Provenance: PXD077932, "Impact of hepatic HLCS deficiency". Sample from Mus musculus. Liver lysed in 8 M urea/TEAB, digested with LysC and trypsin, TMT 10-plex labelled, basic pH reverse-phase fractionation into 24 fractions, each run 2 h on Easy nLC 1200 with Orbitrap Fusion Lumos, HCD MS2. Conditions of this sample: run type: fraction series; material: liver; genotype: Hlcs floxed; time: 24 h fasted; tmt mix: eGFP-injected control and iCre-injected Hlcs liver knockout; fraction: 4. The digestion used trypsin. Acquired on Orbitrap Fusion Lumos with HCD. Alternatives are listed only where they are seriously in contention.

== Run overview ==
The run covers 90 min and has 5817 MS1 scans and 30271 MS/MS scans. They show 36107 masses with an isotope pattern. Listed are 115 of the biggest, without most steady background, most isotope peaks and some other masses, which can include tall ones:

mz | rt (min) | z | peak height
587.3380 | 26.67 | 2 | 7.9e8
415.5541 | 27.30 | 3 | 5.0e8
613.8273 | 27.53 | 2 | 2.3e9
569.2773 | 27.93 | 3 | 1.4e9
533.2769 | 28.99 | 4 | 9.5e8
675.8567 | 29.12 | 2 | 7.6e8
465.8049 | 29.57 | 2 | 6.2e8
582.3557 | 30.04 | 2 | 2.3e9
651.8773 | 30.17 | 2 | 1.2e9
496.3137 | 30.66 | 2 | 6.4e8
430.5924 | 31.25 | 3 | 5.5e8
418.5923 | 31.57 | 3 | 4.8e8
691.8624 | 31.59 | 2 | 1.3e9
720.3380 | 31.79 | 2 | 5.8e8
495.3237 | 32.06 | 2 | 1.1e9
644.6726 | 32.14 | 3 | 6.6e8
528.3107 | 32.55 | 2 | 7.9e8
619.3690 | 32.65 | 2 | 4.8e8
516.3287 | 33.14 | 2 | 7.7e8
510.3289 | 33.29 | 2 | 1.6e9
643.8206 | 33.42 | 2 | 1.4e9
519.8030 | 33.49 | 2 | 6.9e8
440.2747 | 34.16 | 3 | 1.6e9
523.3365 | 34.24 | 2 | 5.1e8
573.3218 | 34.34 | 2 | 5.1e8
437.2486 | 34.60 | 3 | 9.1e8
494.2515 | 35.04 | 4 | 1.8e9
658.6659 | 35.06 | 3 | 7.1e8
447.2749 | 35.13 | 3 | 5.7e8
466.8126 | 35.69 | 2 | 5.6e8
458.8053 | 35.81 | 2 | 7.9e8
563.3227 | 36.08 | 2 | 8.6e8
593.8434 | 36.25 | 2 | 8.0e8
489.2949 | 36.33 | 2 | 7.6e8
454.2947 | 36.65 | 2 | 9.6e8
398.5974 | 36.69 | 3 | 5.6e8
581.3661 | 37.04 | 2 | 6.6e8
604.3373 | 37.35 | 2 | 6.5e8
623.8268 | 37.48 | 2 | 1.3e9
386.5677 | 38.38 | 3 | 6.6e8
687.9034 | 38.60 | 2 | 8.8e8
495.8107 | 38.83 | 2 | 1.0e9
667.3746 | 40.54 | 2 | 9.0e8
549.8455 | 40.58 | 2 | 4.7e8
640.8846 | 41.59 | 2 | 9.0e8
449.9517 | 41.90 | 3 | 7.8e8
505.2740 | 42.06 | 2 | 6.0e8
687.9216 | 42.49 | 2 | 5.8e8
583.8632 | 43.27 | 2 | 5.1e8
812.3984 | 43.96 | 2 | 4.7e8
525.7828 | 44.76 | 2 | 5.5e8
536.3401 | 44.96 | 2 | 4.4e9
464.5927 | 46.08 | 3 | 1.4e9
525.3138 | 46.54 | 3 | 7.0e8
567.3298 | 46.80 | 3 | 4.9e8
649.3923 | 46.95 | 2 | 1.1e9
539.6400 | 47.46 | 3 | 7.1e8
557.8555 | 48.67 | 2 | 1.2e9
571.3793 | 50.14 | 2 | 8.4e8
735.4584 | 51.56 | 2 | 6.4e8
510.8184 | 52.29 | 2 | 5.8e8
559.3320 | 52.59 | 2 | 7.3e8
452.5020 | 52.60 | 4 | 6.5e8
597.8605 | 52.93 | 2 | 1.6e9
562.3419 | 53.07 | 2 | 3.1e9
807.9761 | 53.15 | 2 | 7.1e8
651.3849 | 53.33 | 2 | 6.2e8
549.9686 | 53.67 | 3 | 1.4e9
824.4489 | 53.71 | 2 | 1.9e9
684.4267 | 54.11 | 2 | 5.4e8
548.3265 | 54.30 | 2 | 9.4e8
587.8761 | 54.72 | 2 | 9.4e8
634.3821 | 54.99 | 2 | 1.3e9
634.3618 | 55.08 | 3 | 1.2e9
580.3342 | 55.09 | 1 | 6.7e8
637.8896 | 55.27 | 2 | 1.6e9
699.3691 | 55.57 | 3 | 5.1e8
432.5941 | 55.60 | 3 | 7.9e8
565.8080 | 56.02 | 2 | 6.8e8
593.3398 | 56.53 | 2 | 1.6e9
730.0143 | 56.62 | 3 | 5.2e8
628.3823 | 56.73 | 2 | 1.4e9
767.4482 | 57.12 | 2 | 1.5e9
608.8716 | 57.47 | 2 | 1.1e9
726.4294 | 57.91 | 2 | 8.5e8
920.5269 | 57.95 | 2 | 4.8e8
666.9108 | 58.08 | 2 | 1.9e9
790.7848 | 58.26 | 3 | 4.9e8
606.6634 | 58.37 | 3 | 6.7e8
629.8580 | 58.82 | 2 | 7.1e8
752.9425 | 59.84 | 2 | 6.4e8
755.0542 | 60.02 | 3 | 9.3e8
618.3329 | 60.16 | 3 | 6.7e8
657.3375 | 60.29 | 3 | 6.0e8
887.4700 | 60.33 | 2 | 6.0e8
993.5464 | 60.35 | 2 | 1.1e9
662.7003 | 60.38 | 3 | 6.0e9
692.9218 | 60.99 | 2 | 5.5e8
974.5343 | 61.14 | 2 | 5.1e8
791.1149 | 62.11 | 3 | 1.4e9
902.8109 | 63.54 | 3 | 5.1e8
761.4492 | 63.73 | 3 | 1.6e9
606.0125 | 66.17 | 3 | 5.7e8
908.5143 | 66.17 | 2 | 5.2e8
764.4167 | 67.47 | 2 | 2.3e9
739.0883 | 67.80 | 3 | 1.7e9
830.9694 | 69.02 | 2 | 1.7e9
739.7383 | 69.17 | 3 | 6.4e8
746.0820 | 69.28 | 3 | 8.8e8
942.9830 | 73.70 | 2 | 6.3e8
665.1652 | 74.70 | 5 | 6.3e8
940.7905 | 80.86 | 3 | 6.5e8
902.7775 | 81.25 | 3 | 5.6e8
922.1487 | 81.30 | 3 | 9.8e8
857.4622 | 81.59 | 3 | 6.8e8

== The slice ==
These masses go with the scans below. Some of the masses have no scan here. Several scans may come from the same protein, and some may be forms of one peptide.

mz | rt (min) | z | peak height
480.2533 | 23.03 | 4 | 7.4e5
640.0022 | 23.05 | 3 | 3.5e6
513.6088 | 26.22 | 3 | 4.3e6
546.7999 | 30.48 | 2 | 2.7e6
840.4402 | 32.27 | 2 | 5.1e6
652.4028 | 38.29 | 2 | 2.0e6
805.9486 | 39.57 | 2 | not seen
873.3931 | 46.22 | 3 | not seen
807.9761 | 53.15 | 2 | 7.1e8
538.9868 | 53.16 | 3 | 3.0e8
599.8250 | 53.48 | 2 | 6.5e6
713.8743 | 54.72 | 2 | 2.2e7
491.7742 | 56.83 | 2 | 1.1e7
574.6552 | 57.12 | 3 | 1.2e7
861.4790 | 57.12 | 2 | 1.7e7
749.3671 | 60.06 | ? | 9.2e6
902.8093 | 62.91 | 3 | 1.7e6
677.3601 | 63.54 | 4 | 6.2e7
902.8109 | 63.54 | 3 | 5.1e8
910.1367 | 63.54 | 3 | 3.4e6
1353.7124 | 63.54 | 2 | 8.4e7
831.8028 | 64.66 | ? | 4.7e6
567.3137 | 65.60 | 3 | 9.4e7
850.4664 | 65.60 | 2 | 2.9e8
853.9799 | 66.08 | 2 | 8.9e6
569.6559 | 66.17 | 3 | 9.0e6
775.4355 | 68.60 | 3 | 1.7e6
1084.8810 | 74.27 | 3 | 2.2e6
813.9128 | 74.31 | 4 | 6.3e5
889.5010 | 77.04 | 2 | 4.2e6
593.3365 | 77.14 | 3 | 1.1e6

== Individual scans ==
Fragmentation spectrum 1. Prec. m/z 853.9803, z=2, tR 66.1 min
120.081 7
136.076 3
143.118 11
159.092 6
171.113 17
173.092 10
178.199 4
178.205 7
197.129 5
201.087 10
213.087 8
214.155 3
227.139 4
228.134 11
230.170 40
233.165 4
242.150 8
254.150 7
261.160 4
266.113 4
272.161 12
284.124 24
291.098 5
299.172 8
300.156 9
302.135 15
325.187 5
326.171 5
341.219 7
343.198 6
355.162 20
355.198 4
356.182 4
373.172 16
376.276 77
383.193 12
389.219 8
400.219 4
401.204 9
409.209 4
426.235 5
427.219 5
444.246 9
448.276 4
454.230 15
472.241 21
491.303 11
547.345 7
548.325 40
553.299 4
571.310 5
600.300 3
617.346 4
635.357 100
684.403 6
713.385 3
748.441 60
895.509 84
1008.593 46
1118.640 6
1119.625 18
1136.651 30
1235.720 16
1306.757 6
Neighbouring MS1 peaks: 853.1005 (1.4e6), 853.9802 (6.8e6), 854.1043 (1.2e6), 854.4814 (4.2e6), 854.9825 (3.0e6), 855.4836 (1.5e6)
Peptide candidates:
1) VAETAVQLFISGDK[+229.1629]: 99%
Source protein: Eukaryotic peptide chain release factor subunit 1 (Etf1, Q8BWY3)
Identified fragments: y(1) at 376.28 | y(2) at 491.30 | y(3) at 548.33 | y(4) at 635.36 | y(5) at 748.44 | y(6) at 895.51 | y(7) at 1008.59 | y(8) at 1136.65 | y(9) at 1235.72 | y(10) at 1306.76 | b(2) at 171.11 | b(3) at 300.16 | b(4) at 401.20 | b(5) at 472.24 | b(6) at 571.31 | y(4)-H2O at 617.35 | y(8)-H2O at 1118.64 | y(8)-NH3 at 1119.63 | b(4)-H2O at 383.19 | b(5)-H2O at 454.23 | b(6)-H2O at 553.30 | a(2) at 143.12 | a(3) at 272.16 | a(5) at 444.25 | TA internal at 173.09 | AE internal at 201.09 | QL-CO internal at 214.16 | VQ internal at 228.13 | LF-CO internal at 233.17 | QL internal at 242.15 | LF internal at 261.16 | AET-H2O internal at 284.12 | AVQ internal at 299.17 | AET internal at 302.14 | VQL internal at 341.22 | AETA internal at 373.17 | QLF internal at 389.22 | TAVQ internal at 400.22 | imm(F) at 120.08 | cleaved tag at 230.17

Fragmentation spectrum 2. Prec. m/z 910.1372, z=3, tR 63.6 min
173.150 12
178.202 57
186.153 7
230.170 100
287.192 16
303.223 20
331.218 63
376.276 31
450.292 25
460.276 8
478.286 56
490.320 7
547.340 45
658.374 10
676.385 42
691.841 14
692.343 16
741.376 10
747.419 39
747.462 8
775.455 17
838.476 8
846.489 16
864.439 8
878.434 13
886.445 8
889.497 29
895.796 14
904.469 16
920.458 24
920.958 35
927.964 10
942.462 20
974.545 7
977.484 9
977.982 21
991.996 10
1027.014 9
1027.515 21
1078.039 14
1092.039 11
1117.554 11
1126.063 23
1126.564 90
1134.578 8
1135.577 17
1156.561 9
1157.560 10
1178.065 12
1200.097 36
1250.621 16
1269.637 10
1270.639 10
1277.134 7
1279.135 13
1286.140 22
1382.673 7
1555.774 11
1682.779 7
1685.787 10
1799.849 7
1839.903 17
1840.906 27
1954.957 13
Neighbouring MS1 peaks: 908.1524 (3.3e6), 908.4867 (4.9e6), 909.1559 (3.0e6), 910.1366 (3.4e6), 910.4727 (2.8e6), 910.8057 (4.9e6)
Peptide candidates:
1) [+229.1629]-TFPTVNPSTGEVIC[+57.0215]QVAEGNK[+229.1629] plus a sodium ion in place of a proton (+21.982 Da), site not determined: 90%
Source protein: Aldehyde dehydrogenase, mitochondrial (Aldh2, P47738)
Identified fragments: y(1) at 376.28 | y(2) at 490.32 | y(3) at 547.34 | y(5) at 747.42 | y(6) at 846.49 | y(7) at 974.55 | y(8) at 1134.58 | y(15) at 1839.90 | y(15)^2 at 920.46 | y(16)^2 at 977.48 | y(17)^2 at 1027.01 | y(19)^2 at 1126.06 | b(1) at 331.22 | b(2) at 478.29 | b(4) at 676.39 | b(5) at 775.46 | b(6) at 889.50 | b(11) at 1382.67 | y(8)-NH3 at 1117.55 | b(2)-H2O at 460.28 | b(4)-H2O at 658.37 | a(1) at 303.22 | a(2) at 450.29 | a(5) at 747.46 | parent-NH3^3 at 904.47 | cleaved tag at 230.17 | y(15)^2 isotope at 920.96 | y(16)^2 isotope at 977.98 | y(17)^2 isotope at 1027.52 | y(15) isotope at 1840.91

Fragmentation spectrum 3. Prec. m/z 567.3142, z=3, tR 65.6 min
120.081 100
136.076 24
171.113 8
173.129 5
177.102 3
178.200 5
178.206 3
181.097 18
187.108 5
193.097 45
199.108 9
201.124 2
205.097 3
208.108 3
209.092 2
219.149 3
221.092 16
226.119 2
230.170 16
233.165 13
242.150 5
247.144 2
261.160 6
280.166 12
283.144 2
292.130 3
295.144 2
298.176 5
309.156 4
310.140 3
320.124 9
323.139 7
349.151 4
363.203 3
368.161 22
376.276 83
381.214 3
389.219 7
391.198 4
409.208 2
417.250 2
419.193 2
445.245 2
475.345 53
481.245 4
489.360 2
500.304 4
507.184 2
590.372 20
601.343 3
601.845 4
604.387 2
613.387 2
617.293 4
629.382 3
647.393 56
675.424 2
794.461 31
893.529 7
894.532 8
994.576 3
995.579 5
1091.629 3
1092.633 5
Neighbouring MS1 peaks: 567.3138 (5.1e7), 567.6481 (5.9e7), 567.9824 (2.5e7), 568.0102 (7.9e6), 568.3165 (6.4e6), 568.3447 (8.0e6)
Peptide candidates:
1) GYFIQPTVFGDVK[+229.1629]: 99%
Source protein: Aldehyde dehydrogenase, mitochondrial (Aldh2, P47738)
Identified fragments: y(1) at 376.28 | y(2) at 475.35 | y(3) at 590.37 | y(4) at 647.39 | y(5) at 794.46 | y(6) at 893.53 | y(7) at 994.58 | y(8) at 1091.63 | b(2) at 221.09 | b(3) at 368.16 | b(4) at 481.25 | y(4)-H2O at 629.38 | y(5)-NH3^2 at 389.22 | y(9)-H2O^2 at 601.34 | a(2) at 193.10 | PT-CO internal at 171.11 | TV-CO internal at 173.13 | FG-CO internal at 177.10 | PT-H2O internal at 181.10 | PT internal at 199.11 | TV internal at 201.12 | FG internal at 205.10 | VF-CO internal at 219.15 | QP internal at 226.12 | FI-CO internal at 233.17 | IQ internal at 242.15 | VF internal at 247.14 | FI internal at 261.16 | PTV-H2O internal at 280.17 | PTV internal at 298.18 | FGD internal at 320.12 | VFGD internal at 419.19 | PTVF internal at 445.25 | PTVFGD internal at 617.29 | imm(F) at 120.08 | imm(Y) at 136.08 | cleaved tag at 230.17 | y(9)-H2O^2 isotope at 601.85 | y(6) isotope at 894.53

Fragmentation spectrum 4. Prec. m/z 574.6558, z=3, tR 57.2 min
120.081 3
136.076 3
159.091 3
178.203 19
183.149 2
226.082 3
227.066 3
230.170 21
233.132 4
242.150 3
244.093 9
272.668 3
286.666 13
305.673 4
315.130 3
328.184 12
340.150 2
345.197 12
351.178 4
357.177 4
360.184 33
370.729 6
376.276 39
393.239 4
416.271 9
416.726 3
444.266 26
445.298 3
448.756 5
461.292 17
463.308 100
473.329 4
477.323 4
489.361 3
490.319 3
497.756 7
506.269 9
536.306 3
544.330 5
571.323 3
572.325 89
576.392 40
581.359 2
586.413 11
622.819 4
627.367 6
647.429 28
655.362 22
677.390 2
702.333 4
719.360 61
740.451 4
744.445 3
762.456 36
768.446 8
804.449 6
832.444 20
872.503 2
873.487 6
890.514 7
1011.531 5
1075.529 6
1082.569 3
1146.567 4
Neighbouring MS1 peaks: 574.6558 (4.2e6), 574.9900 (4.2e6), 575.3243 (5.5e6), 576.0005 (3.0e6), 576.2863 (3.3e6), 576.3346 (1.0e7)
Peptide candidates:
1) [+229.1629]-DVQM[+15.9949]LQDAISK[+229.1629]: 99%
Source protein: Hsp90 co-chaperone Cdc37 (Cdc37, Q61081)
Identified fragments: y(1) at 376.28 | y(2) at 463.31 | y(3) at 576.39 | y(4) at 647.43 | y(5) at 762.46 | y(6) at 890.51 | b(1) at 345.20 | b(2) at 444.27 | b(3) at 572.33 | b(4) at 719.36 | b(5) at 832.44 | b(7) at 1075.53 | b(8) at 1146.57 | y(2)-H2O at 445.30 | y(5)-H2O at 744.45 | y(6)-H2O at 872.50 | y(6)-NH3 at 873.49 | b(4)-CH4SO at 655.36 | b(4)-NH3 at 702.33 | b(5)-CH4SO at 768.45 | b(7)-CH4SO at 1011.53 | b(8)-CH4SO at 1082.57 | a(2) at 416.27 | a(3) at 544.33 | a(5) at 804.45 | LQ internal at 242.15 | QD internal at 244.09 | QDA internal at 315.13 | LQD internal at 357.18 | cleaved tag at 230.17

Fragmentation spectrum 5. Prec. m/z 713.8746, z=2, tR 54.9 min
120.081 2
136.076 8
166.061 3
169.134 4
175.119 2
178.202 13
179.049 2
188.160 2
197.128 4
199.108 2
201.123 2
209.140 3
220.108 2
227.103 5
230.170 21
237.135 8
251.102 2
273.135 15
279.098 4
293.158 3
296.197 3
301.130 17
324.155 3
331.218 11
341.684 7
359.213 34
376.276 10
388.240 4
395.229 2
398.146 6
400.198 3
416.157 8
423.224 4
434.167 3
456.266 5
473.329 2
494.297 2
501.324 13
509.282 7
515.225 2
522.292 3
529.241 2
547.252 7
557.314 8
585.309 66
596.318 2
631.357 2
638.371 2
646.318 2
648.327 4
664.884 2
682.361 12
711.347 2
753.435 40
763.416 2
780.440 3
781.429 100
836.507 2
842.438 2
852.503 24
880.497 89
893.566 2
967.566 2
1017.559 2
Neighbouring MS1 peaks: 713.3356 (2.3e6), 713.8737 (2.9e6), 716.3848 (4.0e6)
Peptide candidates:
1) [+229.1629]-EPEPVVHYDI: 99%
Source protein: NADH dehydrogenase [ubiquinone] 1 beta subcomplex subunit 8, mitochondrial (Ndufb8, Q9D6J5)
Identified fragments: y(4) at 547.25 | y(5) at 646.32 | y(7) at 842.44 | b(1) at 359.21 | b(2) at 456.27 | b(3) at 585.31 | b(4) at 682.36 | b(5) at 781.43 | b(6) at 880.50 | b(7) at 1017.56 | b(7)^2 at 509.28 | b(9)^2 at 648.33 | y(4)-H2O at 529.24 | b(5)-H2O at 763.42 | a(1) at 331.22 | a(3) at 557.31 | a(5) at 753.44 | a(6) at 852.50 | PV-CO internal at 169.13 | PV internal at 197.13 | PE-CO internal at 199.11 | VH-CO internal at 209.14 | PE internal at 227.10 | VH internal at 237.14 | YD-CO internal at 251.10 | HY-CO internal at 273.14 | YD internal at 279.10 | PVV internal at 296.20 | HY internal at 301.13 | PEP internal at 324.16 | VHY internal at 400.20 | HYD internal at 416.16 | PEPV internal at 423.22 | VHYD internal at 515.23 | PEPVV internal at 522.29 | PVVHY internal at 596.32 | PVVHYD internal at 711.35 | imm(Y) at 136.08 | cleaved tag at 230.17

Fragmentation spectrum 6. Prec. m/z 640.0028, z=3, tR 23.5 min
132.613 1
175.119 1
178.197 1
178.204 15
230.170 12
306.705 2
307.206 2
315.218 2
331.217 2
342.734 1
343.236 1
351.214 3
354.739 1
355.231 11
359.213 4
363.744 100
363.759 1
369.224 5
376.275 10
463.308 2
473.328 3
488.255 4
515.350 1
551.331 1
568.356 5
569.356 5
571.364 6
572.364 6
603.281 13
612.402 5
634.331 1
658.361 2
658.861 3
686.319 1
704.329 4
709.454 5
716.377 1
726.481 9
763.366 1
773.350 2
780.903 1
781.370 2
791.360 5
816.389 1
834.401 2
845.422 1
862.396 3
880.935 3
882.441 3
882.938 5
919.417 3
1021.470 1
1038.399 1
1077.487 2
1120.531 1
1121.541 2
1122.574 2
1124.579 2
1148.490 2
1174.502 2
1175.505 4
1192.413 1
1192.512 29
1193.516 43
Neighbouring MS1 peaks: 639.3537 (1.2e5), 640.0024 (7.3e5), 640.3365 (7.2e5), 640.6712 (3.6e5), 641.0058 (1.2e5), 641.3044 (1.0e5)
Peptide candidates:
1) [+229.1629]-EEDTSAGTGDPPRK[+229.1629]: 99%
Source protein: Ubiquitin carboxyl-terminal hydrolase 5 (Usp5, P56399)
Identified fragments: y(1) at 376.28 | y(3)^2 at 315.22 | y(4) at 726.48 | y(4)^2 at 363.74 | y(11)^2 at 658.36 | b(1) at 359.21 | b(2) at 488.26 | b(3) at 603.28 | b(4) at 704.33 | b(5) at 791.36 | b(6) at 862.40 | b(7) at 919.42 | b(9) at 1077.49 | b(10) at 1192.51 | y(2)-NH3 at 515.35 | y(3)-NH3 at 612.40 | y(3)-NH3^2 at 306.71 | y(4)-NH3 at 709.45 | y(4)-NH3^2 at 355.23 | b(4)-H2O at 686.32 | b(5)-H2O at 773.35 | b(10)-H2O at 1174.50 | a(1) at 331.22 | a(5) at 763.37 | a(6) at 834.40 | parent-NH3^3 at 634.33 | PPR internal at 351.21 | cleaved tag at 230.17

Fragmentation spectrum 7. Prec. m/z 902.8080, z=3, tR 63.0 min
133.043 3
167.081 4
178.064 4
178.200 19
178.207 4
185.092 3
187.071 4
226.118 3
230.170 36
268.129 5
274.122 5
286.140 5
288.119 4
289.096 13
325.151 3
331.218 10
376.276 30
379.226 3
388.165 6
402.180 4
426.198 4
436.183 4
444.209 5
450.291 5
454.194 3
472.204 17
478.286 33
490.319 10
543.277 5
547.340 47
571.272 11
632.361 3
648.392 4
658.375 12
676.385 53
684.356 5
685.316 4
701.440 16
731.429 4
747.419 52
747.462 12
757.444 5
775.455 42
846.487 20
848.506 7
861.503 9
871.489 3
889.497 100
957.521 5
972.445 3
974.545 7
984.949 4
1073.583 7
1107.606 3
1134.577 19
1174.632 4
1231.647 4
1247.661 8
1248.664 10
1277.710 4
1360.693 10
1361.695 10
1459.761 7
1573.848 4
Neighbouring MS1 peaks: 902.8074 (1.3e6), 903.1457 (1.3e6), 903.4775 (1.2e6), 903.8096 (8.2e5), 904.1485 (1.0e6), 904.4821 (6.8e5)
Relative to scan 2, this peptide measures about 21.99 Da lighter. Shared peaks include scan 2's b(6), y(1), y(2), y(3), y(5), y(6), y(7) and y(8). Moved by the same mass: that scan's b(11) to 1360.69.
Peptide candidates:
1) [+229.1629]-TFPTVNPSTGEVIC[+57.0215]QVAEGNK[+229.1629]: 99%
Source protein: Aldehyde dehydrogenase, mitochondrial (Aldh2, P47738)
Identified fragments: y(1) at 376.28 | y(2) at 490.32 | y(3) at 547.34 | y(5) at 747.42 | y(6) at 846.49 | y(7) at 974.55 | y(8) at 1134.58 | y(9) at 1247.66 | b(1) at 331.22 | b(2) at 478.29 | b(4) at 676.39 | b(5) at 775.46 | b(6) at 889.50 | b(8) at 1073.58 | b(9) at 1174.63 | b(10) at 1231.65 | b(11) at 1360.69 | b(12) at 1459.76 | y(7)-NH3 at 957.52 | b(4)-H2O at 658.38 | b(5)-H2O at 757.44 | b(6)-H2O at 871.49 | a(2) at 450.29 | a(4) at 648.39 | a(5) at 747.46 | a(6) at 861.50 | PS-H2O internal at 167.08 | PS internal at 185.09 | GE internal at 187.07 | PST-H2O internal at 268.13 | IC[+57.0215] internal at 274.12 | PST internal at 286.14 | TGE internal at 288.12 | C[+57.0215]Q internal at 289.10 | C[+57.0215]QV internal at 388.17 | IC[+57.0215]Q internal at 402.18 | PSTGE internal at 472.20 | PSTGEV internal at 571.27 | imm(C(cam)) at 133.04 | cleaved tag at 230.17 | y(9) isotope at 1248.66 | b(11) isotope at 1361.70

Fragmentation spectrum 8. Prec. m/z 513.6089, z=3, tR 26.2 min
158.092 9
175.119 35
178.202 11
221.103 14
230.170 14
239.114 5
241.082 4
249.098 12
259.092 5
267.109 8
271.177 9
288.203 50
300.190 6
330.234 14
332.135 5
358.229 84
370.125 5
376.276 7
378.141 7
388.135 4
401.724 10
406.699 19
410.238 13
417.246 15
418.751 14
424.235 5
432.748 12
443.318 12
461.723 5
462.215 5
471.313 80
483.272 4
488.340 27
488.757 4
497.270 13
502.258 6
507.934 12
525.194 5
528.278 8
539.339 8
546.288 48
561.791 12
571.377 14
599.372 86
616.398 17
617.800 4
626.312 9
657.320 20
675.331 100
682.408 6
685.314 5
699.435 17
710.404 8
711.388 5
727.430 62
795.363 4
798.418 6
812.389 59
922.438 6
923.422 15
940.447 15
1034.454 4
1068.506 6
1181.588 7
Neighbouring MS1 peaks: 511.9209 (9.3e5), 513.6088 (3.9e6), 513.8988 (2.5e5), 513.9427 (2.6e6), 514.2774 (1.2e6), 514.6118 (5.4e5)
Peptide candidates:
1) [+229.1629]-QLQQHEEELR: 99%
Source protein: Small ribosomal subunit protein mS31 (Mrps31, Q61733)
Identified fragments: y(1) at 175.12 | y(2) at 288.20 | y(3) at 417.25 | y(4) at 546.29 | y(5) at 675.33 | y(6) at 812.39 | y(6)^2 at 406.70 | y(7) at 940.45 | y(8) at 1068.51 | y(9) at 1181.59 | b(1) at 358.23 | b(2) at 471.31 | b(3) at 599.37 | b(4) at 727.43 | b(5)^2 at 432.75 | b(6)^2 at 497.27 | b(7)^2 at 561.79 | b(8)^2 at 626.31 | y(1)-NH3 at 158.09 | y(2)-NH3 at 271.18 | y(4)-H2O at 528.28 | y(5)-H2O at 657.32 | y(6)-NH3 at 795.36 | y(7)-H2O at 922.44 | y(7)-NH3 at 923.42 | y(7)-H2O^2 at 461.72 | y(7)-NH3^2 at 462.22 | b(4)-NH3 at 710.40 | b(5)-NH3^2 at 424.24 | b(6)-NH3^2 at 488.76 | b(8)-NH3^2 at 617.80 | a(1) at 330.23 | a(2) at 443.32 | a(3) at 571.38 | a(4) at 699.44 | parent-NH3^3 at 507.93 | HE-CO internal at 239.11 | EE-H2O internal at 241.08 | HE-H2O internal at 249.10 | EE internal at 259.09 | HE internal at 267.11 | EEE-H2O internal at 370.13 | EEE internal at 388.14 | HEEE internal at 525.19 | cleaved tag at 230.17

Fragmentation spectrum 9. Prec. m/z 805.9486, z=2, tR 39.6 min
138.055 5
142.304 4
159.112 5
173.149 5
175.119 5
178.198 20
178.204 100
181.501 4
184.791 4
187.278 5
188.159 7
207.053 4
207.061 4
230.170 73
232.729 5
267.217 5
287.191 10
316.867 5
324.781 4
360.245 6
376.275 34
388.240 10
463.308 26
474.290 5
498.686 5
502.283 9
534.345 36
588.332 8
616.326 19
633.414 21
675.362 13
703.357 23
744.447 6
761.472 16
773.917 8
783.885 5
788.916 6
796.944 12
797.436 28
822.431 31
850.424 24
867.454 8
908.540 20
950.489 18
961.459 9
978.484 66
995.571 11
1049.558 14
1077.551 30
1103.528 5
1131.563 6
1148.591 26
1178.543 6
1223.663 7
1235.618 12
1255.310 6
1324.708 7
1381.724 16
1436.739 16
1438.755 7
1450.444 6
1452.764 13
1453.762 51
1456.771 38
Peptide candidates:
1) [+229.1629]-GTNNSFQVASK[+229.1629]: 99%
Source protein: cGMP-dependent 3',5'-cyclic phosphodiesterase (Pde2a, Q922S4)
Identified fragments: y(1) at 376.28 | y(2) at 463.31 | y(3) at 534.35 | y(4) at 633.41 | y(5) at 761.47 | y(6) at 908.54 | y(7) at 995.57 | y(9) at 1223.66 | y(10) at 1324.71 | b(1) at 287.19 | b(2) at 388.24 | b(3) at 502.28 | b(4) at 616.33 | b(5) at 703.36 | b(6) at 850.42 | b(7) at 978.48 | b(8) at 1077.55 | b(9) at 1148.59 | b(10) at 1235.62 | y(5)-NH3 at 744.45 | b(7)-NH3 at 961.46 | b(9)-NH3 at 1131.56 | a(2) at 360.25 | a(3) at 474.29 | a(4) at 588.33 | a(5) at 675.36 | a(6) at 822.43 | a(7) at 950.49 | a(8) at 1049.56 | parent-H2O^2 at 796.94 | parent-NH3^2 at 797.44 | cleaved tag at 230.17

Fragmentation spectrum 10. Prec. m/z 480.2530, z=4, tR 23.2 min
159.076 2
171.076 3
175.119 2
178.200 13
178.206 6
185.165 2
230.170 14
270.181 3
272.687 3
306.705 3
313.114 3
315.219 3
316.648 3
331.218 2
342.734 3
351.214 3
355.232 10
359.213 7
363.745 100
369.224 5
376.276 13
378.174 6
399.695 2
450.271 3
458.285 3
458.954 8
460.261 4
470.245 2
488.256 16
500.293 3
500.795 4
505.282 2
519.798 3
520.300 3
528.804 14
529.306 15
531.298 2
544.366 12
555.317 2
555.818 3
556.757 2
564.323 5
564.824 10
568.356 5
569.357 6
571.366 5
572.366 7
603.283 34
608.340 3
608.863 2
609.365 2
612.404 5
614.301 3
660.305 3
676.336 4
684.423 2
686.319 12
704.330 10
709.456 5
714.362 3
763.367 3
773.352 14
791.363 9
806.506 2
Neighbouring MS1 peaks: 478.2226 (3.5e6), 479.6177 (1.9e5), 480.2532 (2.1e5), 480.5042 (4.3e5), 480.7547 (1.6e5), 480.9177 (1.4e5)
Same neutral mass as scan 6, at another charge and at about the same time. The peaks in common include scan 6's b(1), b(2), b(3), b(4), b(5), y(1), y(3)^2 and y(4)^2.
Peptide candidates:
1) [+229.1629]-EEDTSAGTGDPPRK[+229.1629]: 99%
Source protein: Ubiquitin carboxyl-terminal hydrolase 5 (Usp5, P56399)
Identified fragments: y(1) at 376.28 | y(3)^2 at 315.22 | y(4)^2 at 363.75 | y(7)^2 at 500.29 | y(8)^2 at 528.80 | y(9)^2 at 564.32 | b(1) at 359.21 | b(2) at 488.26 | b(3) at 603.28 | b(4) at 704.33 | b(5) at 791.36 | y(3)-NH3 at 612.40 | y(3)-NH3^2 at 306.71 | y(4)-NH3 at 709.46 | y(4)-NH3^2 at 355.23 | y(8)-H2O^2 at 519.80 | y(9)-H2O^2 at 555.32 | b(2)-H2O at 470.25 | b(4)-H2O at 686.32 | b(5)-H2O at 773.35 | a(1) at 331.22 | a(2) at 460.26 | a(4) at 676.34 | a(5) at 763.37 | SA internal at 159.08 | PPR internal at 351.21 | cleaved tag at 230.17 | y(7)^2 isotope at 500.80 | y(8)-H2O^2 isotope at 520.30 | y(8)^2 isotope at 529.31 | y(9)-H2O^2 isotope at 555.82

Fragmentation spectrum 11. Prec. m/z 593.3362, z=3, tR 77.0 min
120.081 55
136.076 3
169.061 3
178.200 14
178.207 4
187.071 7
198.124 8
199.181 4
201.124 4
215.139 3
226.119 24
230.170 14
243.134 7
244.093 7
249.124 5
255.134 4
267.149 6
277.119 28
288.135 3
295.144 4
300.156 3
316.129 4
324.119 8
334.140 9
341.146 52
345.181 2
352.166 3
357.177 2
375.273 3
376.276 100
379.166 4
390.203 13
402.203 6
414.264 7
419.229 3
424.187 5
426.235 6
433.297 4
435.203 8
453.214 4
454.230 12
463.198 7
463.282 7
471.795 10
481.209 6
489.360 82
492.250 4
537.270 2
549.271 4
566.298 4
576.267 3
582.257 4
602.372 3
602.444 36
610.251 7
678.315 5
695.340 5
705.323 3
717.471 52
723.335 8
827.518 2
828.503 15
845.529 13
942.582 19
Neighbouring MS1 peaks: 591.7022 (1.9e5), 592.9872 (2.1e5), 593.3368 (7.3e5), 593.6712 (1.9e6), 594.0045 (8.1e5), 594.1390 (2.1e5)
Peptide candidates:
1) EGFFELIPQDLIK[+229.1629]: 99%
Source protein: E3 ubiquitin-protein ligase NEDD4 (Nedd4, P46935)
Identified fragments: y(1) at 376.28 | y(2) at 489.36 | y(3) at 602.44 | y(4) at 717.47 | y(5) at 845.53 | y(6) at 942.58 | y(6)^2 at 471.80 | b(2) at 187.07 | b(3) at 334.14 | b(4) at 481.21 | b(5) at 610.25 | b(6) at 723.34 | y(5)-H2O at 827.52 | y(5)-NH3 at 828.50 | y(5)-H2O^2 at 414.26 | y(6)-NH3^2 at 463.28 | b(2)-H2O at 169.06 | b(3)-H2O at 316.13 | b(4)-H2O at 463.20 | b(6)-H2O at 705.32 | a(4) at 453.21 | a(5) at 582.26 | a(6) at 695.34 | PQ-CO internal at 198.12 | EL-CO internal at 215.14 | PQ internal at 226.12 | EL internal at 243.13 | QD internal at 244.09 | FE-CO internal at 249.12 | FF-CO internal at 267.15 | FE internal at 277.12 | FF internal at 295.14 | PQD internal at 341.15 | GFF internal at 352.17 | QDL internal at 357.18 | FEL internal at 390.20 | FFE internal at 424.19 | IPQD internal at 454.23 | FFEL internal at 537.27 | imm(F) at 120.08 | cleaved tag at 230.17

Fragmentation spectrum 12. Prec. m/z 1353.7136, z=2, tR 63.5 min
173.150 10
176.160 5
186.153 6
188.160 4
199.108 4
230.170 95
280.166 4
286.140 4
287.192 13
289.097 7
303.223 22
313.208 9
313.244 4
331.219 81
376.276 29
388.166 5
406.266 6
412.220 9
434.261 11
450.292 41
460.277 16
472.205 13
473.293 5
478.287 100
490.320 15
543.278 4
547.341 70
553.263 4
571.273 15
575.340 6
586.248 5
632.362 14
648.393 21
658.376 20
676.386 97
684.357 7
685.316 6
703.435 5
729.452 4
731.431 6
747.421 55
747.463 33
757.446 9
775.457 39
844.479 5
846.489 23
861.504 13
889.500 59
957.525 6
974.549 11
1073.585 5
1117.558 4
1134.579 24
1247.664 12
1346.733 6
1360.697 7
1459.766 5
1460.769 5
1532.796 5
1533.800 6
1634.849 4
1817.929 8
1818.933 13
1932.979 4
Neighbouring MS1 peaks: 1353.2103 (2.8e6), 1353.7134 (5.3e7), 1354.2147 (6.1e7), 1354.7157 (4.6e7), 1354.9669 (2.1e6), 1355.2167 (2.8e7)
Same neutral mass as scan 7, in a different charge state. Recurring here: scan 7's y(1), y(2), y(3), y(5), y(6), y(7), y(8) and y(9).
Peptide candidates:
1) [+229.1629]-TFPTVNPSTGEVIC[+57.0215]QVAEGNK[+229.1629]: 99%
Source protein: Aldehyde dehydrogenase, mitochondrial (Aldh2, P47738)
Identified fragments: y(1) at 376.28 | y(2) at 490.32 | y(3) at 547.34 | y(5) at 747.42 | y(6) at 846.49 | y(7) at 974.55 | y(8) at 1134.58 | y(9) at 1247.66 | y(10) at 1346.73 | y(12) at 1532.80 | y(15) at 1817.93 | b(1) at 331.22 | b(2) at 478.29 | b(3) at 575.34 | b(4) at 676.39 | b(5) at 775.46 | b(6) at 889.50 | b(8) at 1073.59 | b(11) at 1360.70 | b(12) at 1459.77 | y(2)-NH3 at 473.29 | y(7)-NH3 at 957.53 | y(8)-NH3 at 1117.56 | b(2)-H2O at 460.28 | b(4)-H2O at 658.38 | b(5)-H2O at 757.45 | a(1) at 303.22 | a(2) at 450.29 | a(4) at 648.39 | a(5) at 747.46 | a(6) at 861.50 | PT internal at 199.11 | PST internal at 286.14 | C[+57.0215]Q internal at 289.10 | C[+57.0215]QV internal at 388.17 | PTVN internal at 412.22 | PSTGE internal at 472.21 | PSTGEV internal at 571.27 | cleaved tag at 230.17 | b(12) isotope at 1460.77 | y(12) isotope at 1533.80 | y(15) isotope at 1818.93

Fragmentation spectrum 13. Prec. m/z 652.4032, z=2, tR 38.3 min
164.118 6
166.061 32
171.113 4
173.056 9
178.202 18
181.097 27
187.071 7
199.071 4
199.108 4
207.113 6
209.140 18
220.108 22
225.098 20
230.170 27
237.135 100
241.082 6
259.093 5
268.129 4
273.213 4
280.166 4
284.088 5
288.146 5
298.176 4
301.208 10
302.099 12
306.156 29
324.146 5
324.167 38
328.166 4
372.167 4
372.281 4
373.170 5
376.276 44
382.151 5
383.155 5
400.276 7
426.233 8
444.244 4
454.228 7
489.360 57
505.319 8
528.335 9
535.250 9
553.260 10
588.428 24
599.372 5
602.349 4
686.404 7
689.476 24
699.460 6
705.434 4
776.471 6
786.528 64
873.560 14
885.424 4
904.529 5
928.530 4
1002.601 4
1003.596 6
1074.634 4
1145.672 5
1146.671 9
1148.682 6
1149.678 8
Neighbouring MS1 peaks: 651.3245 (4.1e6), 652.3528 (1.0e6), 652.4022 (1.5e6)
Peptide candidates:
1) [+229.1629]-AVQASIEK[+229.1629]: 90%
Source protein: Probable thioesterase PNKD (Pnkd, Q69ZP3)
Identified fragments: y(1) at 376.28 | y(2) at 505.32 | y(4) at 705.43 | y(5) at 776.47 | y(6) at 904.53 | y(7) at 1003.60 | b(1) at 301.21 | b(2) at 400.28 | b(3) at 528.34 | b(4) at 599.37 | b(5) at 686.40 | b(7) at 928.53 | a(1) at 273.21 | a(2) at 372.28 | cleaved tag at 230.17

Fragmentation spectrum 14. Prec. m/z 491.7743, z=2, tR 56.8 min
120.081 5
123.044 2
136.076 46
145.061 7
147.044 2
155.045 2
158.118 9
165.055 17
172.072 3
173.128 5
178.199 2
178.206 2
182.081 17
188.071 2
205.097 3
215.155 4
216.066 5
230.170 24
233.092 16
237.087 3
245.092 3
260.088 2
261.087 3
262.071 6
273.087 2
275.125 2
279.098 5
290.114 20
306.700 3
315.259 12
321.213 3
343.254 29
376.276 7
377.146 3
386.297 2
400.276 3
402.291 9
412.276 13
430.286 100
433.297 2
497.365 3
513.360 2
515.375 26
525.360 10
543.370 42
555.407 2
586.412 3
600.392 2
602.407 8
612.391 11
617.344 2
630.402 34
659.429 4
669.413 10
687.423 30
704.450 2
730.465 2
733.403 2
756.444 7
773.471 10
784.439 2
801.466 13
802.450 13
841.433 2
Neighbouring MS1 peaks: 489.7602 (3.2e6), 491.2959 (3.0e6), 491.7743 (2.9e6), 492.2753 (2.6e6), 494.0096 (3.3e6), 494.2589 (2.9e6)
Peptide candidates:
1) [+229.1629]-LSISGNY: 99%
Source protein: Alpha-1-antitrypsin 1-5 (Serpina1e, Q00898) (or a close relative)
Identified fragments: y(1) at 182.08 | b(1) at 343.25 | b(2) at 430.29 | b(3) at 543.37 | b(4) at 630.40 | b(5) at 687.42 | b(6) at 801.47 | y(2)-NH3 at 279.10 | b(2)-H2O at 412.28 | b(3)-H2O at 525.36 | b(4)-H2O at 612.39 | b(5)-H2O at 669.41 | b(6)-NH3 at 784.44 | a(1) at 315.26 | a(2) at 402.29 | a(3) at 515.38 | a(4) at 602.41 | a(5) at 659.43 | a(6) at 773.47 | SG internal at 145.06 | GN internal at 172.07 | imm(Y) at 136.08 | cleaved tag at 230.17

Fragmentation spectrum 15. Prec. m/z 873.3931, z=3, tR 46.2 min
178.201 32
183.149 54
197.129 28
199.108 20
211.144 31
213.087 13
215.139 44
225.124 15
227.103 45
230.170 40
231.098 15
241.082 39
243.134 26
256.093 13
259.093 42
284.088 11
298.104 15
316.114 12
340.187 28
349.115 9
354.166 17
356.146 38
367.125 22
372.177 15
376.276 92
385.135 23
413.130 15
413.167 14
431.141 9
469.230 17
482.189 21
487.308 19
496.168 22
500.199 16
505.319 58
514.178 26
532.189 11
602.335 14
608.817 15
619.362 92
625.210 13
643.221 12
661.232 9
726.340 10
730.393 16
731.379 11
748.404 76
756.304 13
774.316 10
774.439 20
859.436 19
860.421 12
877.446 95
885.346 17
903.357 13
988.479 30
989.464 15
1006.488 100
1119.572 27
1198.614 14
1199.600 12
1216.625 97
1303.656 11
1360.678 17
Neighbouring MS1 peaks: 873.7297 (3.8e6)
Peptide candidates:
1) EIEEGDTEPEEGSPLEEENEK[+229.1629]: 99%
Source protein: Trans-Golgi network integral membrane protein 1 (Tgoln1, Q62313) (or a close relative)
Identified fragments: y(1) at 376.28 | y(2) at 505.32 | y(3) at 619.36 | y(4) at 748.40 | y(5) at 877.45 | y(6) at 1006.49 | y(7) at 1119.57 | y(8) at 1216.63 | y(8)^2 at 608.82 | y(9) at 1303.66 | y(10) at 1360.68 | b(2) at 243.13 | b(3) at 372.18 | b(7) at 774.32 | b(8) at 903.36 | y(2)-H2O at 487.31 | y(3)-NH3 at 602.34 | y(4)-H2O at 730.39 | y(4)-NH3 at 731.38 | y(5)-H2O at 859.44 | y(5)-NH3 at 860.42 | y(6)-H2O at 988.48 | y(6)-NH3 at 989.46 | y(8)-H2O at 1198.61 | y(8)-NH3 at 1199.60 | b(2)-H2O at 225.12 | b(3)-H2O at 354.17 | b(7)-H2O at 756.30 | b(8)-H2O at 885.35 | a(2) at 215.14 | PL-CO internal at 183.15 | EP-CO internal at 199.11 | PL internal at 211.14 | TE-H2O internal at 213.09 | EP internal at 227.10 | TE internal at 231.10 | EE-H2O internal at 241.08 | EE internal at 259.09 | EEG-H2O internal at 298.10 | EEG internal at 316.11 | PLE internal at 340.19 | EPE internal at 356.15 | PEEG internal at 413.17 | EEGD internal at 431.14 | PLEE internal at 469.23 | PEEGS internal at 500.20 | cleaved tag at 230.17

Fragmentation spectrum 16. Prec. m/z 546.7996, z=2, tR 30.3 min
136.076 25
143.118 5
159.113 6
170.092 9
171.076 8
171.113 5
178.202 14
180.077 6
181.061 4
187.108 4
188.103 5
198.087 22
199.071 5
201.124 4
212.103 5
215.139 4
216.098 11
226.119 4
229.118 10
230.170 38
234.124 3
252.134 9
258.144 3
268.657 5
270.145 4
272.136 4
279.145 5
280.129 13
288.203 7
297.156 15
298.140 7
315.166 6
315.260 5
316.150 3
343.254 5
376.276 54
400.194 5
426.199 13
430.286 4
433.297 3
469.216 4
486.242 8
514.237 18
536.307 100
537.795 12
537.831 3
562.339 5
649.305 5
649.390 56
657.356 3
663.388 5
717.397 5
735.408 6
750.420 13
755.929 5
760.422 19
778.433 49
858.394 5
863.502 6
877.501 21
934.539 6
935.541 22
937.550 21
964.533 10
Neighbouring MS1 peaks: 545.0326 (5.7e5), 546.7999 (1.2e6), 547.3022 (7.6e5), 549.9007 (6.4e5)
Peptide candidates:
1) QSVELC[+57.0215]K[+229.1629]: 99%
Source protein: Clathrin heavy chain 1 (Cltc, Q68FD5)
Identified fragments: y(1) at 376.28 | y(2) at 536.31 | y(3) at 649.39 | y(4) at 778.43 | y(5) at 877.50 | y(6) at 964.53 | b(2) at 216.10 | b(3) at 315.17 | y(4)-H2O at 760.42 | b(2)-H2O at 198.09 | b(2)-NH3 at 199.07 | b(3)-H2O at 297.16 | b(3)-NH3 at 298.14 | b(4)-H2O at 426.20 | a(2) at 188.10 | parent-H2O^2 at 537.80 | SV-CO internal at 159.11 | SV internal at 187.11 | VE-CO internal at 201.12 | VE internal at 229.12 | SVE internal at 316.15 | cleaved tag at 230.17

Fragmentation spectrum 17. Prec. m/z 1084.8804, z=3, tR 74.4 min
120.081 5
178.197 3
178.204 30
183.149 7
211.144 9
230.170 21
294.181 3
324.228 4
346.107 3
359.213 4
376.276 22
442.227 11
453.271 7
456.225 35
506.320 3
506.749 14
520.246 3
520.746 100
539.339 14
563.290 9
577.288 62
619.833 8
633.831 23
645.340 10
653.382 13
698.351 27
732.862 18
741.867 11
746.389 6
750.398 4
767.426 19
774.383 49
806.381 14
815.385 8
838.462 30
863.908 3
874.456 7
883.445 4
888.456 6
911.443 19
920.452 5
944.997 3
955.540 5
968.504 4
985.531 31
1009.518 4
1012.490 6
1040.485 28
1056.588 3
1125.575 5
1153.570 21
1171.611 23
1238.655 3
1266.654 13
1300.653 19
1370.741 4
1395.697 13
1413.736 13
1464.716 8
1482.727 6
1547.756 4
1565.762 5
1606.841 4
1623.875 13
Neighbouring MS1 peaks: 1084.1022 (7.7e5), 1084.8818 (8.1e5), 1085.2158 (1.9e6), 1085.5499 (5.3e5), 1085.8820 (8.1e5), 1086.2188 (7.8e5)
Peptide candidates:
1) [+229.1629]-ETGQEHELIESM[+15.9949]PLLEWFANNYK[+229.1629]: 99%
Source protein: Eukaryotic peptide chain release factor subunit 1 (Etf1, Q8BWY3)
Identified fragments: y(1) at 376.28 | y(2) at 539.34 | y(3) at 653.38 | y(4) at 767.43 | y(5) at 838.46 | y(6) at 985.53 | y(7) at 1171.61 | y(8) at 1300.65 | y(9) at 1413.74 | y(11) at 1623.88 | b(1) at 359.21 | b(4) at 645.34 | b(5) at 774.38 | b(6) at 911.44 | b(6)^2 at 456.23 | b(7) at 1040.49 | b(7)^2 at 520.75 | b(8) at 1153.57 | b(8)^2 at 577.29 | b(9) at 1266.65 | b(9)^2 at 633.83 | b(10) at 1395.70 | b(10)^2 at 698.35 | b(11) at 1482.73 | b(11)^2 at 741.87 | b(12)^2 at 815.39 | b(13)^2 at 863.91 | b(14)^2 at 920.45 | y(4)-NH3 at 750.40 | y(6)-NH3 at 968.50 | y(11)-NH3 at 1606.84 | b(11)-H2O at 1464.72 | b(11)-H2O^2 at 732.86 | b(12)-CH4SO at 1565.76 | b(12)-H2O^2 at 806.38 | a(5) at 746.39 | a(6) at 883.45 | a(7) at 1012.49 | a(8) at 1125.58 | a(9) at 1238.66 | PL-CO internal at 183.15 | PL internal at 211.14 | PLL internal at 324.23 | PLLE internal at 453.27 | imm(F) at 120.08 | cleaved tag at 230.17

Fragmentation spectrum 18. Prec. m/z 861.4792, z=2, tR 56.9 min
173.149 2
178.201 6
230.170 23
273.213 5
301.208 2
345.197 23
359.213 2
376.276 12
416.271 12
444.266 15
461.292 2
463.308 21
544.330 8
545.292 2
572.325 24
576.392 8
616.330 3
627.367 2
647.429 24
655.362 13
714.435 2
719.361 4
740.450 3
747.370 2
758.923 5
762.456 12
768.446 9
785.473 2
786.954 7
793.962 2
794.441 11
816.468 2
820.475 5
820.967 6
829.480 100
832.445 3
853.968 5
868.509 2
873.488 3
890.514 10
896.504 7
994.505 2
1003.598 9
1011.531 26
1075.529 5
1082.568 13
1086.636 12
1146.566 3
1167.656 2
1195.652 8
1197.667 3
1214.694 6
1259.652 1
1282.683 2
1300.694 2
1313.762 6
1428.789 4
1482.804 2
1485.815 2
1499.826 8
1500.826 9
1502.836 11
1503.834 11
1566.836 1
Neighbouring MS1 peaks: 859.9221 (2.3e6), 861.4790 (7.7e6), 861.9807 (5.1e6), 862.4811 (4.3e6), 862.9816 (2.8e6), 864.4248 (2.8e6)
Same neutral mass as scan 4, at another charge and at about the same time. Shared peaks include scan 4's b(7), b(8), y(1), y(2), y(3), y(4), y(5) and y(6).
Peptide candidates:
1) [+229.1629]-DVQM[+15.9949]LQDAISK[+229.1629]: 99%
Source protein: Hsp90 co-chaperone Cdc37 (Cdc37, Q61081)
Identified fragments: y(1) at 376.28 | y(2) at 463.31 | y(3) at 576.39 | y(4) at 647.43 | y(5) at 762.46 | y(6) at 890.51 | y(7) at 1003.60 | b(1) at 345.20 | b(2) at 444.27 | b(3) at 572.33 | b(4) at 719.36 | b(5) at 832.45 | b(7) at 1075.53 | b(8) at 1146.57 | b(9) at 1259.65 | y(6)-NH3 at 873.49 | y(8)-CH4SO at 1086.64 | y(9)-CH4SO at 1214.69 | y(10)-CH4SO at 1313.76 | b(4)-CH4SO at 655.36 | b(5)-CH4SO at 768.45 | b(6)-CH4SO at 896.50 | b(7)-CH4SO at 1011.53 | b(8)-CH4SO at 1082.57 | b(9)-CH4SO at 1195.65 | b(10)-CH4SO at 1282.68 | a(2) at 416.27 | a(3) at 544.33 | parent-CH4SO^2 at 829.48 | cleaved tag at 230.17

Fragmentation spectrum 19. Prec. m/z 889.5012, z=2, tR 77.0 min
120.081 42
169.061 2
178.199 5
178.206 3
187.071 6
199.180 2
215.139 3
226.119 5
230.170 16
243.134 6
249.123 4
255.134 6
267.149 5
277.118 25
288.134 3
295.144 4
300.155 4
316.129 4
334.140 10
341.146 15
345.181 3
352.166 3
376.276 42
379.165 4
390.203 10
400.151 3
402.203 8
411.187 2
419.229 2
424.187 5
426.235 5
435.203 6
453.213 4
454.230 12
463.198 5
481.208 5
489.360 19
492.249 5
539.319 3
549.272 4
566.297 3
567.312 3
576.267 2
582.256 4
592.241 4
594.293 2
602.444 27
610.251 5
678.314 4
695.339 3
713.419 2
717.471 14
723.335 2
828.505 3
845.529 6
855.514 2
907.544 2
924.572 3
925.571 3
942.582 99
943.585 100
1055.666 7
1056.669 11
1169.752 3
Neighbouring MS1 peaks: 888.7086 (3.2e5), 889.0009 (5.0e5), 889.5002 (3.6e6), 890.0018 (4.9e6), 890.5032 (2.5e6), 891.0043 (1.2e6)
The same neutral mass as scan 11, at another charge and at about the same time. Shared peaks include scan 11's b(5), b(6), y(1), y(2), y(3), y(4), y(5) and y(6).
Peptide candidates:
1) EGFFELIPQDLIK[+229.1629]: 99%
Source protein: E3 ubiquitin-protein ligase NEDD4 (Nedd4, P46935)
Identified fragments: y(1) at 376.28 | y(2) at 489.36 | y(3) at 602.44 | y(4) at 717.47 | y(5) at 845.53 | y(6) at 942.58 | y(7) at 1055.67 | b(2) at 187.07 | b(3) at 334.14 | b(4) at 481.21 | b(5) at 610.25 | b(6) at 723.34 | y(5)-NH3 at 828.51 | y(6)-H2O at 924.57 | b(2)-H2O at 169.06 | b(3)-H2O at 316.13 | b(4)-H2O at 463.20 | b(5)-H2O at 592.24 | a(4) at 453.21 | a(5) at 582.26 | a(6) at 695.34 | EL-CO internal at 215.14 | PQ internal at 226.12 | EL internal at 243.13 | FE-CO internal at 249.12 | FF-CO internal at 267.15 | FE internal at 277.12 | FF internal at 295.14 | PQD internal at 341.15 | GFF internal at 352.17 | FEL internal at 390.20 | FFE internal at 424.19 | IPQD internal at 454.23 | PQDLI internal at 567.31 | imm(F) at 120.08 | cleaved tag at 230.17 | y(6) isotope at 943.59

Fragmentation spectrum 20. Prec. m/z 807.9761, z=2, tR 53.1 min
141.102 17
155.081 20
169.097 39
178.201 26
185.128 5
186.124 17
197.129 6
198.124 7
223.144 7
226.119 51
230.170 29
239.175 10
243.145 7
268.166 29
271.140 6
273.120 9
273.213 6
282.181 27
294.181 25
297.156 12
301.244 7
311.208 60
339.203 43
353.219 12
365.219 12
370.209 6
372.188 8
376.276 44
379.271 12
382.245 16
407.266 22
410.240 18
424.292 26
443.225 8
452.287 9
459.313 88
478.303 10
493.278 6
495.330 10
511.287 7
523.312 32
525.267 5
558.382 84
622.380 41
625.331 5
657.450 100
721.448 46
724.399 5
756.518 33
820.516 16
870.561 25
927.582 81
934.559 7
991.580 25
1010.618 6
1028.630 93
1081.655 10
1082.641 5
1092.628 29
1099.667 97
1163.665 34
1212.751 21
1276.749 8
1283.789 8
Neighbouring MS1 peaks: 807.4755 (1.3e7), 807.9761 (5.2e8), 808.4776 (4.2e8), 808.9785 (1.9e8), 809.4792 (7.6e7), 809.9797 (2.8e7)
Peptide candidates:
1) LGPALATGNVVVM[+15.9949]K[+229.1629]: 99%
Source protein: Aldehyde dehydrogenase, mitochondrial (Aldh2, P47738)
Identified fragments: y(1) at 376.28 | y(2) at 523.31 | y(3) at 622.38 | y(4) at 721.45 | y(5) at 820.52 | y(6) at 934.56 | y(7) at 991.58 | y(9) at 1163.67 | y(10) at 1276.75 | b(3) at 268.17 | b(4) at 339.20 | b(5) at 452.29 | y(2)-CH4SO at 459.31 | y(3)-CH4SO at 558.38 | y(4)-CH4SO at 657.45 | y(5)-CH4SO at 756.52 | y(6)-CH4SO at 870.56 | y(7)-CH4SO at 927.58 | y(8)-CH4SO at 1028.63 | y(9)-CH4SO at 1099.67 | y(10)-CH4SO at 1212.75 | y(11)-CH4SO at 1283.79 | a(4) at 311.21 | a(5) at 424.29 | GPA internal at 226.12 | GNV internal at 271.14 | TGN internal at 273.12 | PAL internal at 282.18 | PALA internal at 353.22 | GNVV internal at 370.21 | TGNV internal at 372.19 | PALATG internal at 511.29 | cleaved tag at 230.17

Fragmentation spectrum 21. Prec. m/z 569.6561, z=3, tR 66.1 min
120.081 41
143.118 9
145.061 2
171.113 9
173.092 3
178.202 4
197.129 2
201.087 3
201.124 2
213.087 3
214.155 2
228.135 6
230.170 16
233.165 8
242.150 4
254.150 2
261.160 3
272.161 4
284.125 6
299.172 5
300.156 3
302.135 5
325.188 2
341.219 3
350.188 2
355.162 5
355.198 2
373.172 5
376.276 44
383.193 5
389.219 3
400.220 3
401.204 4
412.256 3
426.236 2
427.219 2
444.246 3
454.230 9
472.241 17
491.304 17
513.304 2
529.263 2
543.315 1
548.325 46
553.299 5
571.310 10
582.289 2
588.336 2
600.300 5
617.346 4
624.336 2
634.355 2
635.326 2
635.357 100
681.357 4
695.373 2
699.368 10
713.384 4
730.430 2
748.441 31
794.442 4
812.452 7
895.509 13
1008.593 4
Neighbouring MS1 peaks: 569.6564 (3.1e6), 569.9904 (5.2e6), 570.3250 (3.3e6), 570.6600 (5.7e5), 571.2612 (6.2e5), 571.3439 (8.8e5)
The same neutral mass as scan 1, at another charge and at about the same time. The peaks in common include scan 1's b(6), y(1), y(2), y(3), y(4), y(5), y(6) and y(7).
Peptide candidates:
1) VAETAVQLFISGDK[+229.1629]: 99%
Source protein: Eukaryotic peptide chain release factor subunit 1 (Etf1, Q8BWY3)
Identified fragments: y(1) at 376.28 | y(2) at 491.30 | y(3) at 548.33 | y(4) at 635.36 | y(5) at 748.44 | y(6) at 895.51 | y(7) at 1008.59 | b(2) at 171.11 | b(3) at 300.16 | b(4) at 401.20 | b(5) at 472.24 | b(6) at 571.31 | b(7) at 699.37 | b(8) at 812.45 | y(4)-H2O at 617.35 | y(5)-H2O at 730.43 | b(4)-H2O at 383.19 | b(5)-H2O at 454.23 | b(6)-H2O at 553.30 | b(7)-H2O at 681.36 | b(8)-H2O at 794.44 | a(2) at 143.12 | a(3) at 272.16 | a(5) at 444.25 | a(6) at 543.32 | SG internal at 145.06 | TA internal at 173.09 | AE internal at 201.09 | IS internal at 201.12 | QL-CO internal at 214.16 | VQ internal at 228.14 | LF-CO internal at 233.17 | QL internal at 242.15 | LF internal at 261.16 | AET-H2O internal at 284.13 | AVQ internal at 299.17 | AET internal at 302.14 | VQL internal at 341.22 | AETA internal at 373.17 | QLF internal at 389.22 | TAVQ internal at 400.22 | AVQL internal at 412.26 | imm(F) at 120.08 | cleaved tag at 230.17

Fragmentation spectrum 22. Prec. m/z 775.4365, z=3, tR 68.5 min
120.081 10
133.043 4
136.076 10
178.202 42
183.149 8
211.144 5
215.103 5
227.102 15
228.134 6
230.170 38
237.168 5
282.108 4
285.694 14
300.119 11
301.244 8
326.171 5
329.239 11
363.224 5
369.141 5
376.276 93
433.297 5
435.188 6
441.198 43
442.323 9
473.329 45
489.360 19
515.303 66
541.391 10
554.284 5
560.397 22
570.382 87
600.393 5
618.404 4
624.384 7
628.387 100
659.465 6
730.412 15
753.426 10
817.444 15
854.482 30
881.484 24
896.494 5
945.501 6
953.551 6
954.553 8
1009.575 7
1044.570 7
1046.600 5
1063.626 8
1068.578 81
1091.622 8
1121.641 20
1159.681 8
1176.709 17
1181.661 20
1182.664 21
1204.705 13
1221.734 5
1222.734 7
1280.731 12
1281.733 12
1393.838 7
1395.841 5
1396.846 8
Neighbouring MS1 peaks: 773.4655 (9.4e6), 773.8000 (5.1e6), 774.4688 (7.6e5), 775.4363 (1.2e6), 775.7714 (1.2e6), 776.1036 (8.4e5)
Peptide candidates:
1) [+229.1629]-GLDIPEVDLVVQSC[+57.0215]PPK[+229.1629]: 99%
Source protein: Nucleolar RNA helicase 2 (Ddx21, Q9JIK5)
Identified fragments: y(1) at 376.28 | y(2) at 473.33 | y(2)^2 at 237.17 | y(3) at 570.38 | y(3)^2 at 285.69 | y(4) at 730.41 | y(5) at 817.44 | y(6) at 945.50 | y(7) at 1044.57 | b(3) at 515.30 | b(4) at 628.39 | b(6) at 854.48 | b(7) at 953.55 | b(8) at 1068.58 | b(9) at 1181.66 | b(10) at 1280.73 | y(14)-H2O^2 at 896.49 | a(4) at 600.39 | IP-CO internal at 183.15 | IP internal at 211.14 | VD internal at 215.10 | PE internal at 227.10 | VQ internal at 228.13 | DIP internal at 326.17 | PEVD internal at 441.20 | PEVDL internal at 554.28 | imm(C(cam)) at 133.04 | cleaved tag at 230.17 | b(9) isotope at 1182.66 | b(10) isotope at 1281.73

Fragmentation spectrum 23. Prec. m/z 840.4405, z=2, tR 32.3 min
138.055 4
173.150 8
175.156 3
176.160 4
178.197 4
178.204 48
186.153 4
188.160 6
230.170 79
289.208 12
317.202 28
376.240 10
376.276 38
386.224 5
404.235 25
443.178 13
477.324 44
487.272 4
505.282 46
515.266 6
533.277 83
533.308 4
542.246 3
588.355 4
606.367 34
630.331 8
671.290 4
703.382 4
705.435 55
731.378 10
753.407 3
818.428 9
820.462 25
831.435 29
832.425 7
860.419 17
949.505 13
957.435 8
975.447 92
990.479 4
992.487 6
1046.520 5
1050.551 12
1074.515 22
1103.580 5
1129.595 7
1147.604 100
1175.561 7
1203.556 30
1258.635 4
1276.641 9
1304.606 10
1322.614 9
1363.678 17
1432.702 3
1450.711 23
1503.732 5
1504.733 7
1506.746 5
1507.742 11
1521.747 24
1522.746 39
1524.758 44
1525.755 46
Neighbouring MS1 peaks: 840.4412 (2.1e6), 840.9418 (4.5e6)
Peptide candidates:
1) [+229.1629]-SSEPTEDVETK[+229.1629]: 99%
Source protein: Trans-Golgi network integral membrane protein 1 (Tgoln1, Q62313) (or a close relative)
Identified fragments: y(1) at 376.28 | y(2) at 477.32 | y(3) at 606.37 | y(4) at 705.44 | y(5) at 820.46 | y(6) at 949.51 | y(7) at 1050.55 | y(8) at 1147.60 | y(9) at 1276.64 | y(10) at 1363.68 | b(1) at 317.20 | b(2) at 404.24 | b(3) at 533.28 | b(4) at 630.33 | b(5) at 731.38 | b(6) at 860.42 | b(7) at 975.45 | b(8) at 1074.52 | b(9) at 1203.56 | b(10) at 1304.61 | y(3)-H2O at 588.36 | y(8)-H2O at 1129.60 | y(9)-H2O at 1258.64 | b(2)-H2O at 386.22 | b(3)-H2O at 515.27 | b(7)-H2O at 957.44 | a(1) at 289.21 | a(2) at 376.24 | a(3) at 505.28 | a(5) at 703.38 | a(6) at 832.43 | a(8) at 1046.52 | a(9) at 1175.56 | parent-H2O^2 at 831.44 | PTED internal at 443.18 | PTEDV internal at 542.25 | PTEDVE internal at 671.29 | cleaved tag at 230.17

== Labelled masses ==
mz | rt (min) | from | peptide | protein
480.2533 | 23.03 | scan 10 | [+229.1629]-EEDTSAGTGDPPRK[+229.1629] | Usp5
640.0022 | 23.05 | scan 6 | [+229.1629]-EEDTSAGTGDPPRK[+229.1629] | Usp5
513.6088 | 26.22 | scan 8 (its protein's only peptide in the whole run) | [+229.1629]-QLQQHEEELR | Mrps31 (rests on one peptide)
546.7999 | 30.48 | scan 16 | QSVELC[+57.0215]K[+229.1629] | Cltc
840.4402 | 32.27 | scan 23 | [+229.1629]-SSEPTEDVETK[+229.1629] | Tgoln1 (or a close relative)
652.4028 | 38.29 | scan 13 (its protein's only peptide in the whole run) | [+229.1629]-AVQASIEK[+229.1629] | Pnkd (rests on one peptide)
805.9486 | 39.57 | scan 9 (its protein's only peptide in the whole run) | [+229.1629]-GTNNSFQVASK[+229.1629] | Pde2a (rests on one peptide)
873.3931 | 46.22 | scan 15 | EIEEGDTEPEEGSPLEEENEK[+229.1629] | Tgoln1 (or a close relative)
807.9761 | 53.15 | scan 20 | LGPALATGNVVVM[+15.9949]K[+229.1629] | Aldh2
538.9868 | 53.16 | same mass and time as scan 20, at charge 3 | LGPALATGNVVVM[+15.9949]K[+229.1629] | Aldh2
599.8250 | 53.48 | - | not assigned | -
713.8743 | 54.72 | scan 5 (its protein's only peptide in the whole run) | [+229.1629]-EPEPVVHYDI | Ndufb8 (rests on one peptide)
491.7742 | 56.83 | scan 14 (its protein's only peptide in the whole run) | [+229.1629]-LSISGNY | Serpina1e (or a close relative) (rests on one peptide)
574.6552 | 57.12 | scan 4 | [+229.1629]-DVQM[+15.9949]LQDAISK[+229.1629] | Cdc37
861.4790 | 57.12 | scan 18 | [+229.1629]-DVQM[+15.9949]LQDAISK[+229.1629] | Cdc37
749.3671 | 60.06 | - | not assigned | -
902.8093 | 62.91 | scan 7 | [+229.1629]-TFPTVNPSTGEVIC[+57.0215]QVAEGNK[+229.1629] | Aldh2
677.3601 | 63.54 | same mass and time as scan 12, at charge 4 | [+229.1629]-TFPTVNPSTGEVIC[+57.0215]QVAEGNK[+229.1629] | Aldh2
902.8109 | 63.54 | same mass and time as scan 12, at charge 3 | [+229.1629]-TFPTVNPSTGEVIC[+57.0215]QVAEGNK[+229.1629] | Aldh2
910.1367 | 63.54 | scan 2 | [+229.1629]-TFPTVNPSTGEVIC[+57.0215]QVAEGNK[+229.1629], carrying a sodium ion in place of a proton (+21.982 Da) at an undetermined site | Aldh2
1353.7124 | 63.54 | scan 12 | [+229.1629]-TFPTVNPSTGEVIC[+57.0215]QVAEGNK[+229.1629] | Aldh2
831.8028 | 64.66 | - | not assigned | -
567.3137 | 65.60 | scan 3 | GYFIQPTVFGDVK[+229.1629] | Aldh2
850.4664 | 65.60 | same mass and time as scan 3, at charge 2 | GYFIQPTVFGDVK[+229.1629] | Aldh2
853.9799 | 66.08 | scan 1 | VAETAVQLFISGDK[+229.1629] | Etf1
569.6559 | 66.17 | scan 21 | VAETAVQLFISGDK[+229.1629] | Etf1
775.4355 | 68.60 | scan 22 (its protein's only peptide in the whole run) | [+229.1629]-GLDIPEVDLVVQSC[+57.0215]PPK[+229.1629] | Ddx21 (rests on one peptide)
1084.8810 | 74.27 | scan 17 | [+229.1629]-ETGQEHELIESM[+15.9949]PLLEWFANNYK[+229.1629] | Etf1
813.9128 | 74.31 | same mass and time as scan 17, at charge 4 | [+229.1629]-ETGQEHELIESM[+15.9949]PLLEWFANNYK[+229.1629] | Etf1
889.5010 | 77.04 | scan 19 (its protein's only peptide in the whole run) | EGFFELIPQDLIK[+229.1629] | Nedd4 (rests on one peptide)
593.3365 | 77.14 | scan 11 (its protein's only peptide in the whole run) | EGFFELIPQDLIK[+229.1629] | Nedd4 (rests on one peptide)

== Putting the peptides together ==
- Scans 1, 17 and 21: 2 peptides of Eukaryotic peptide chain release factor subunit 1 (Etf1, Q8BWY3). These scans cover residues 205-218 and 361-383 of its 437 residues.
- Scans 2, 3, 7, 12 and 20: 3 peptides of Aldehyde dehydrogenase, mitochondrial (Aldh2, P47738). These scans cover residues 55-75, 198-211 and 397-409 of its 519 residues.
- Scans 15 and 23: 2 peptides of Trans-Golgi network integral membrane protein 1 (Tgoln1, Q62313). These scans cover residues 230-261 of its 353 residues. Each could also come from a close relative.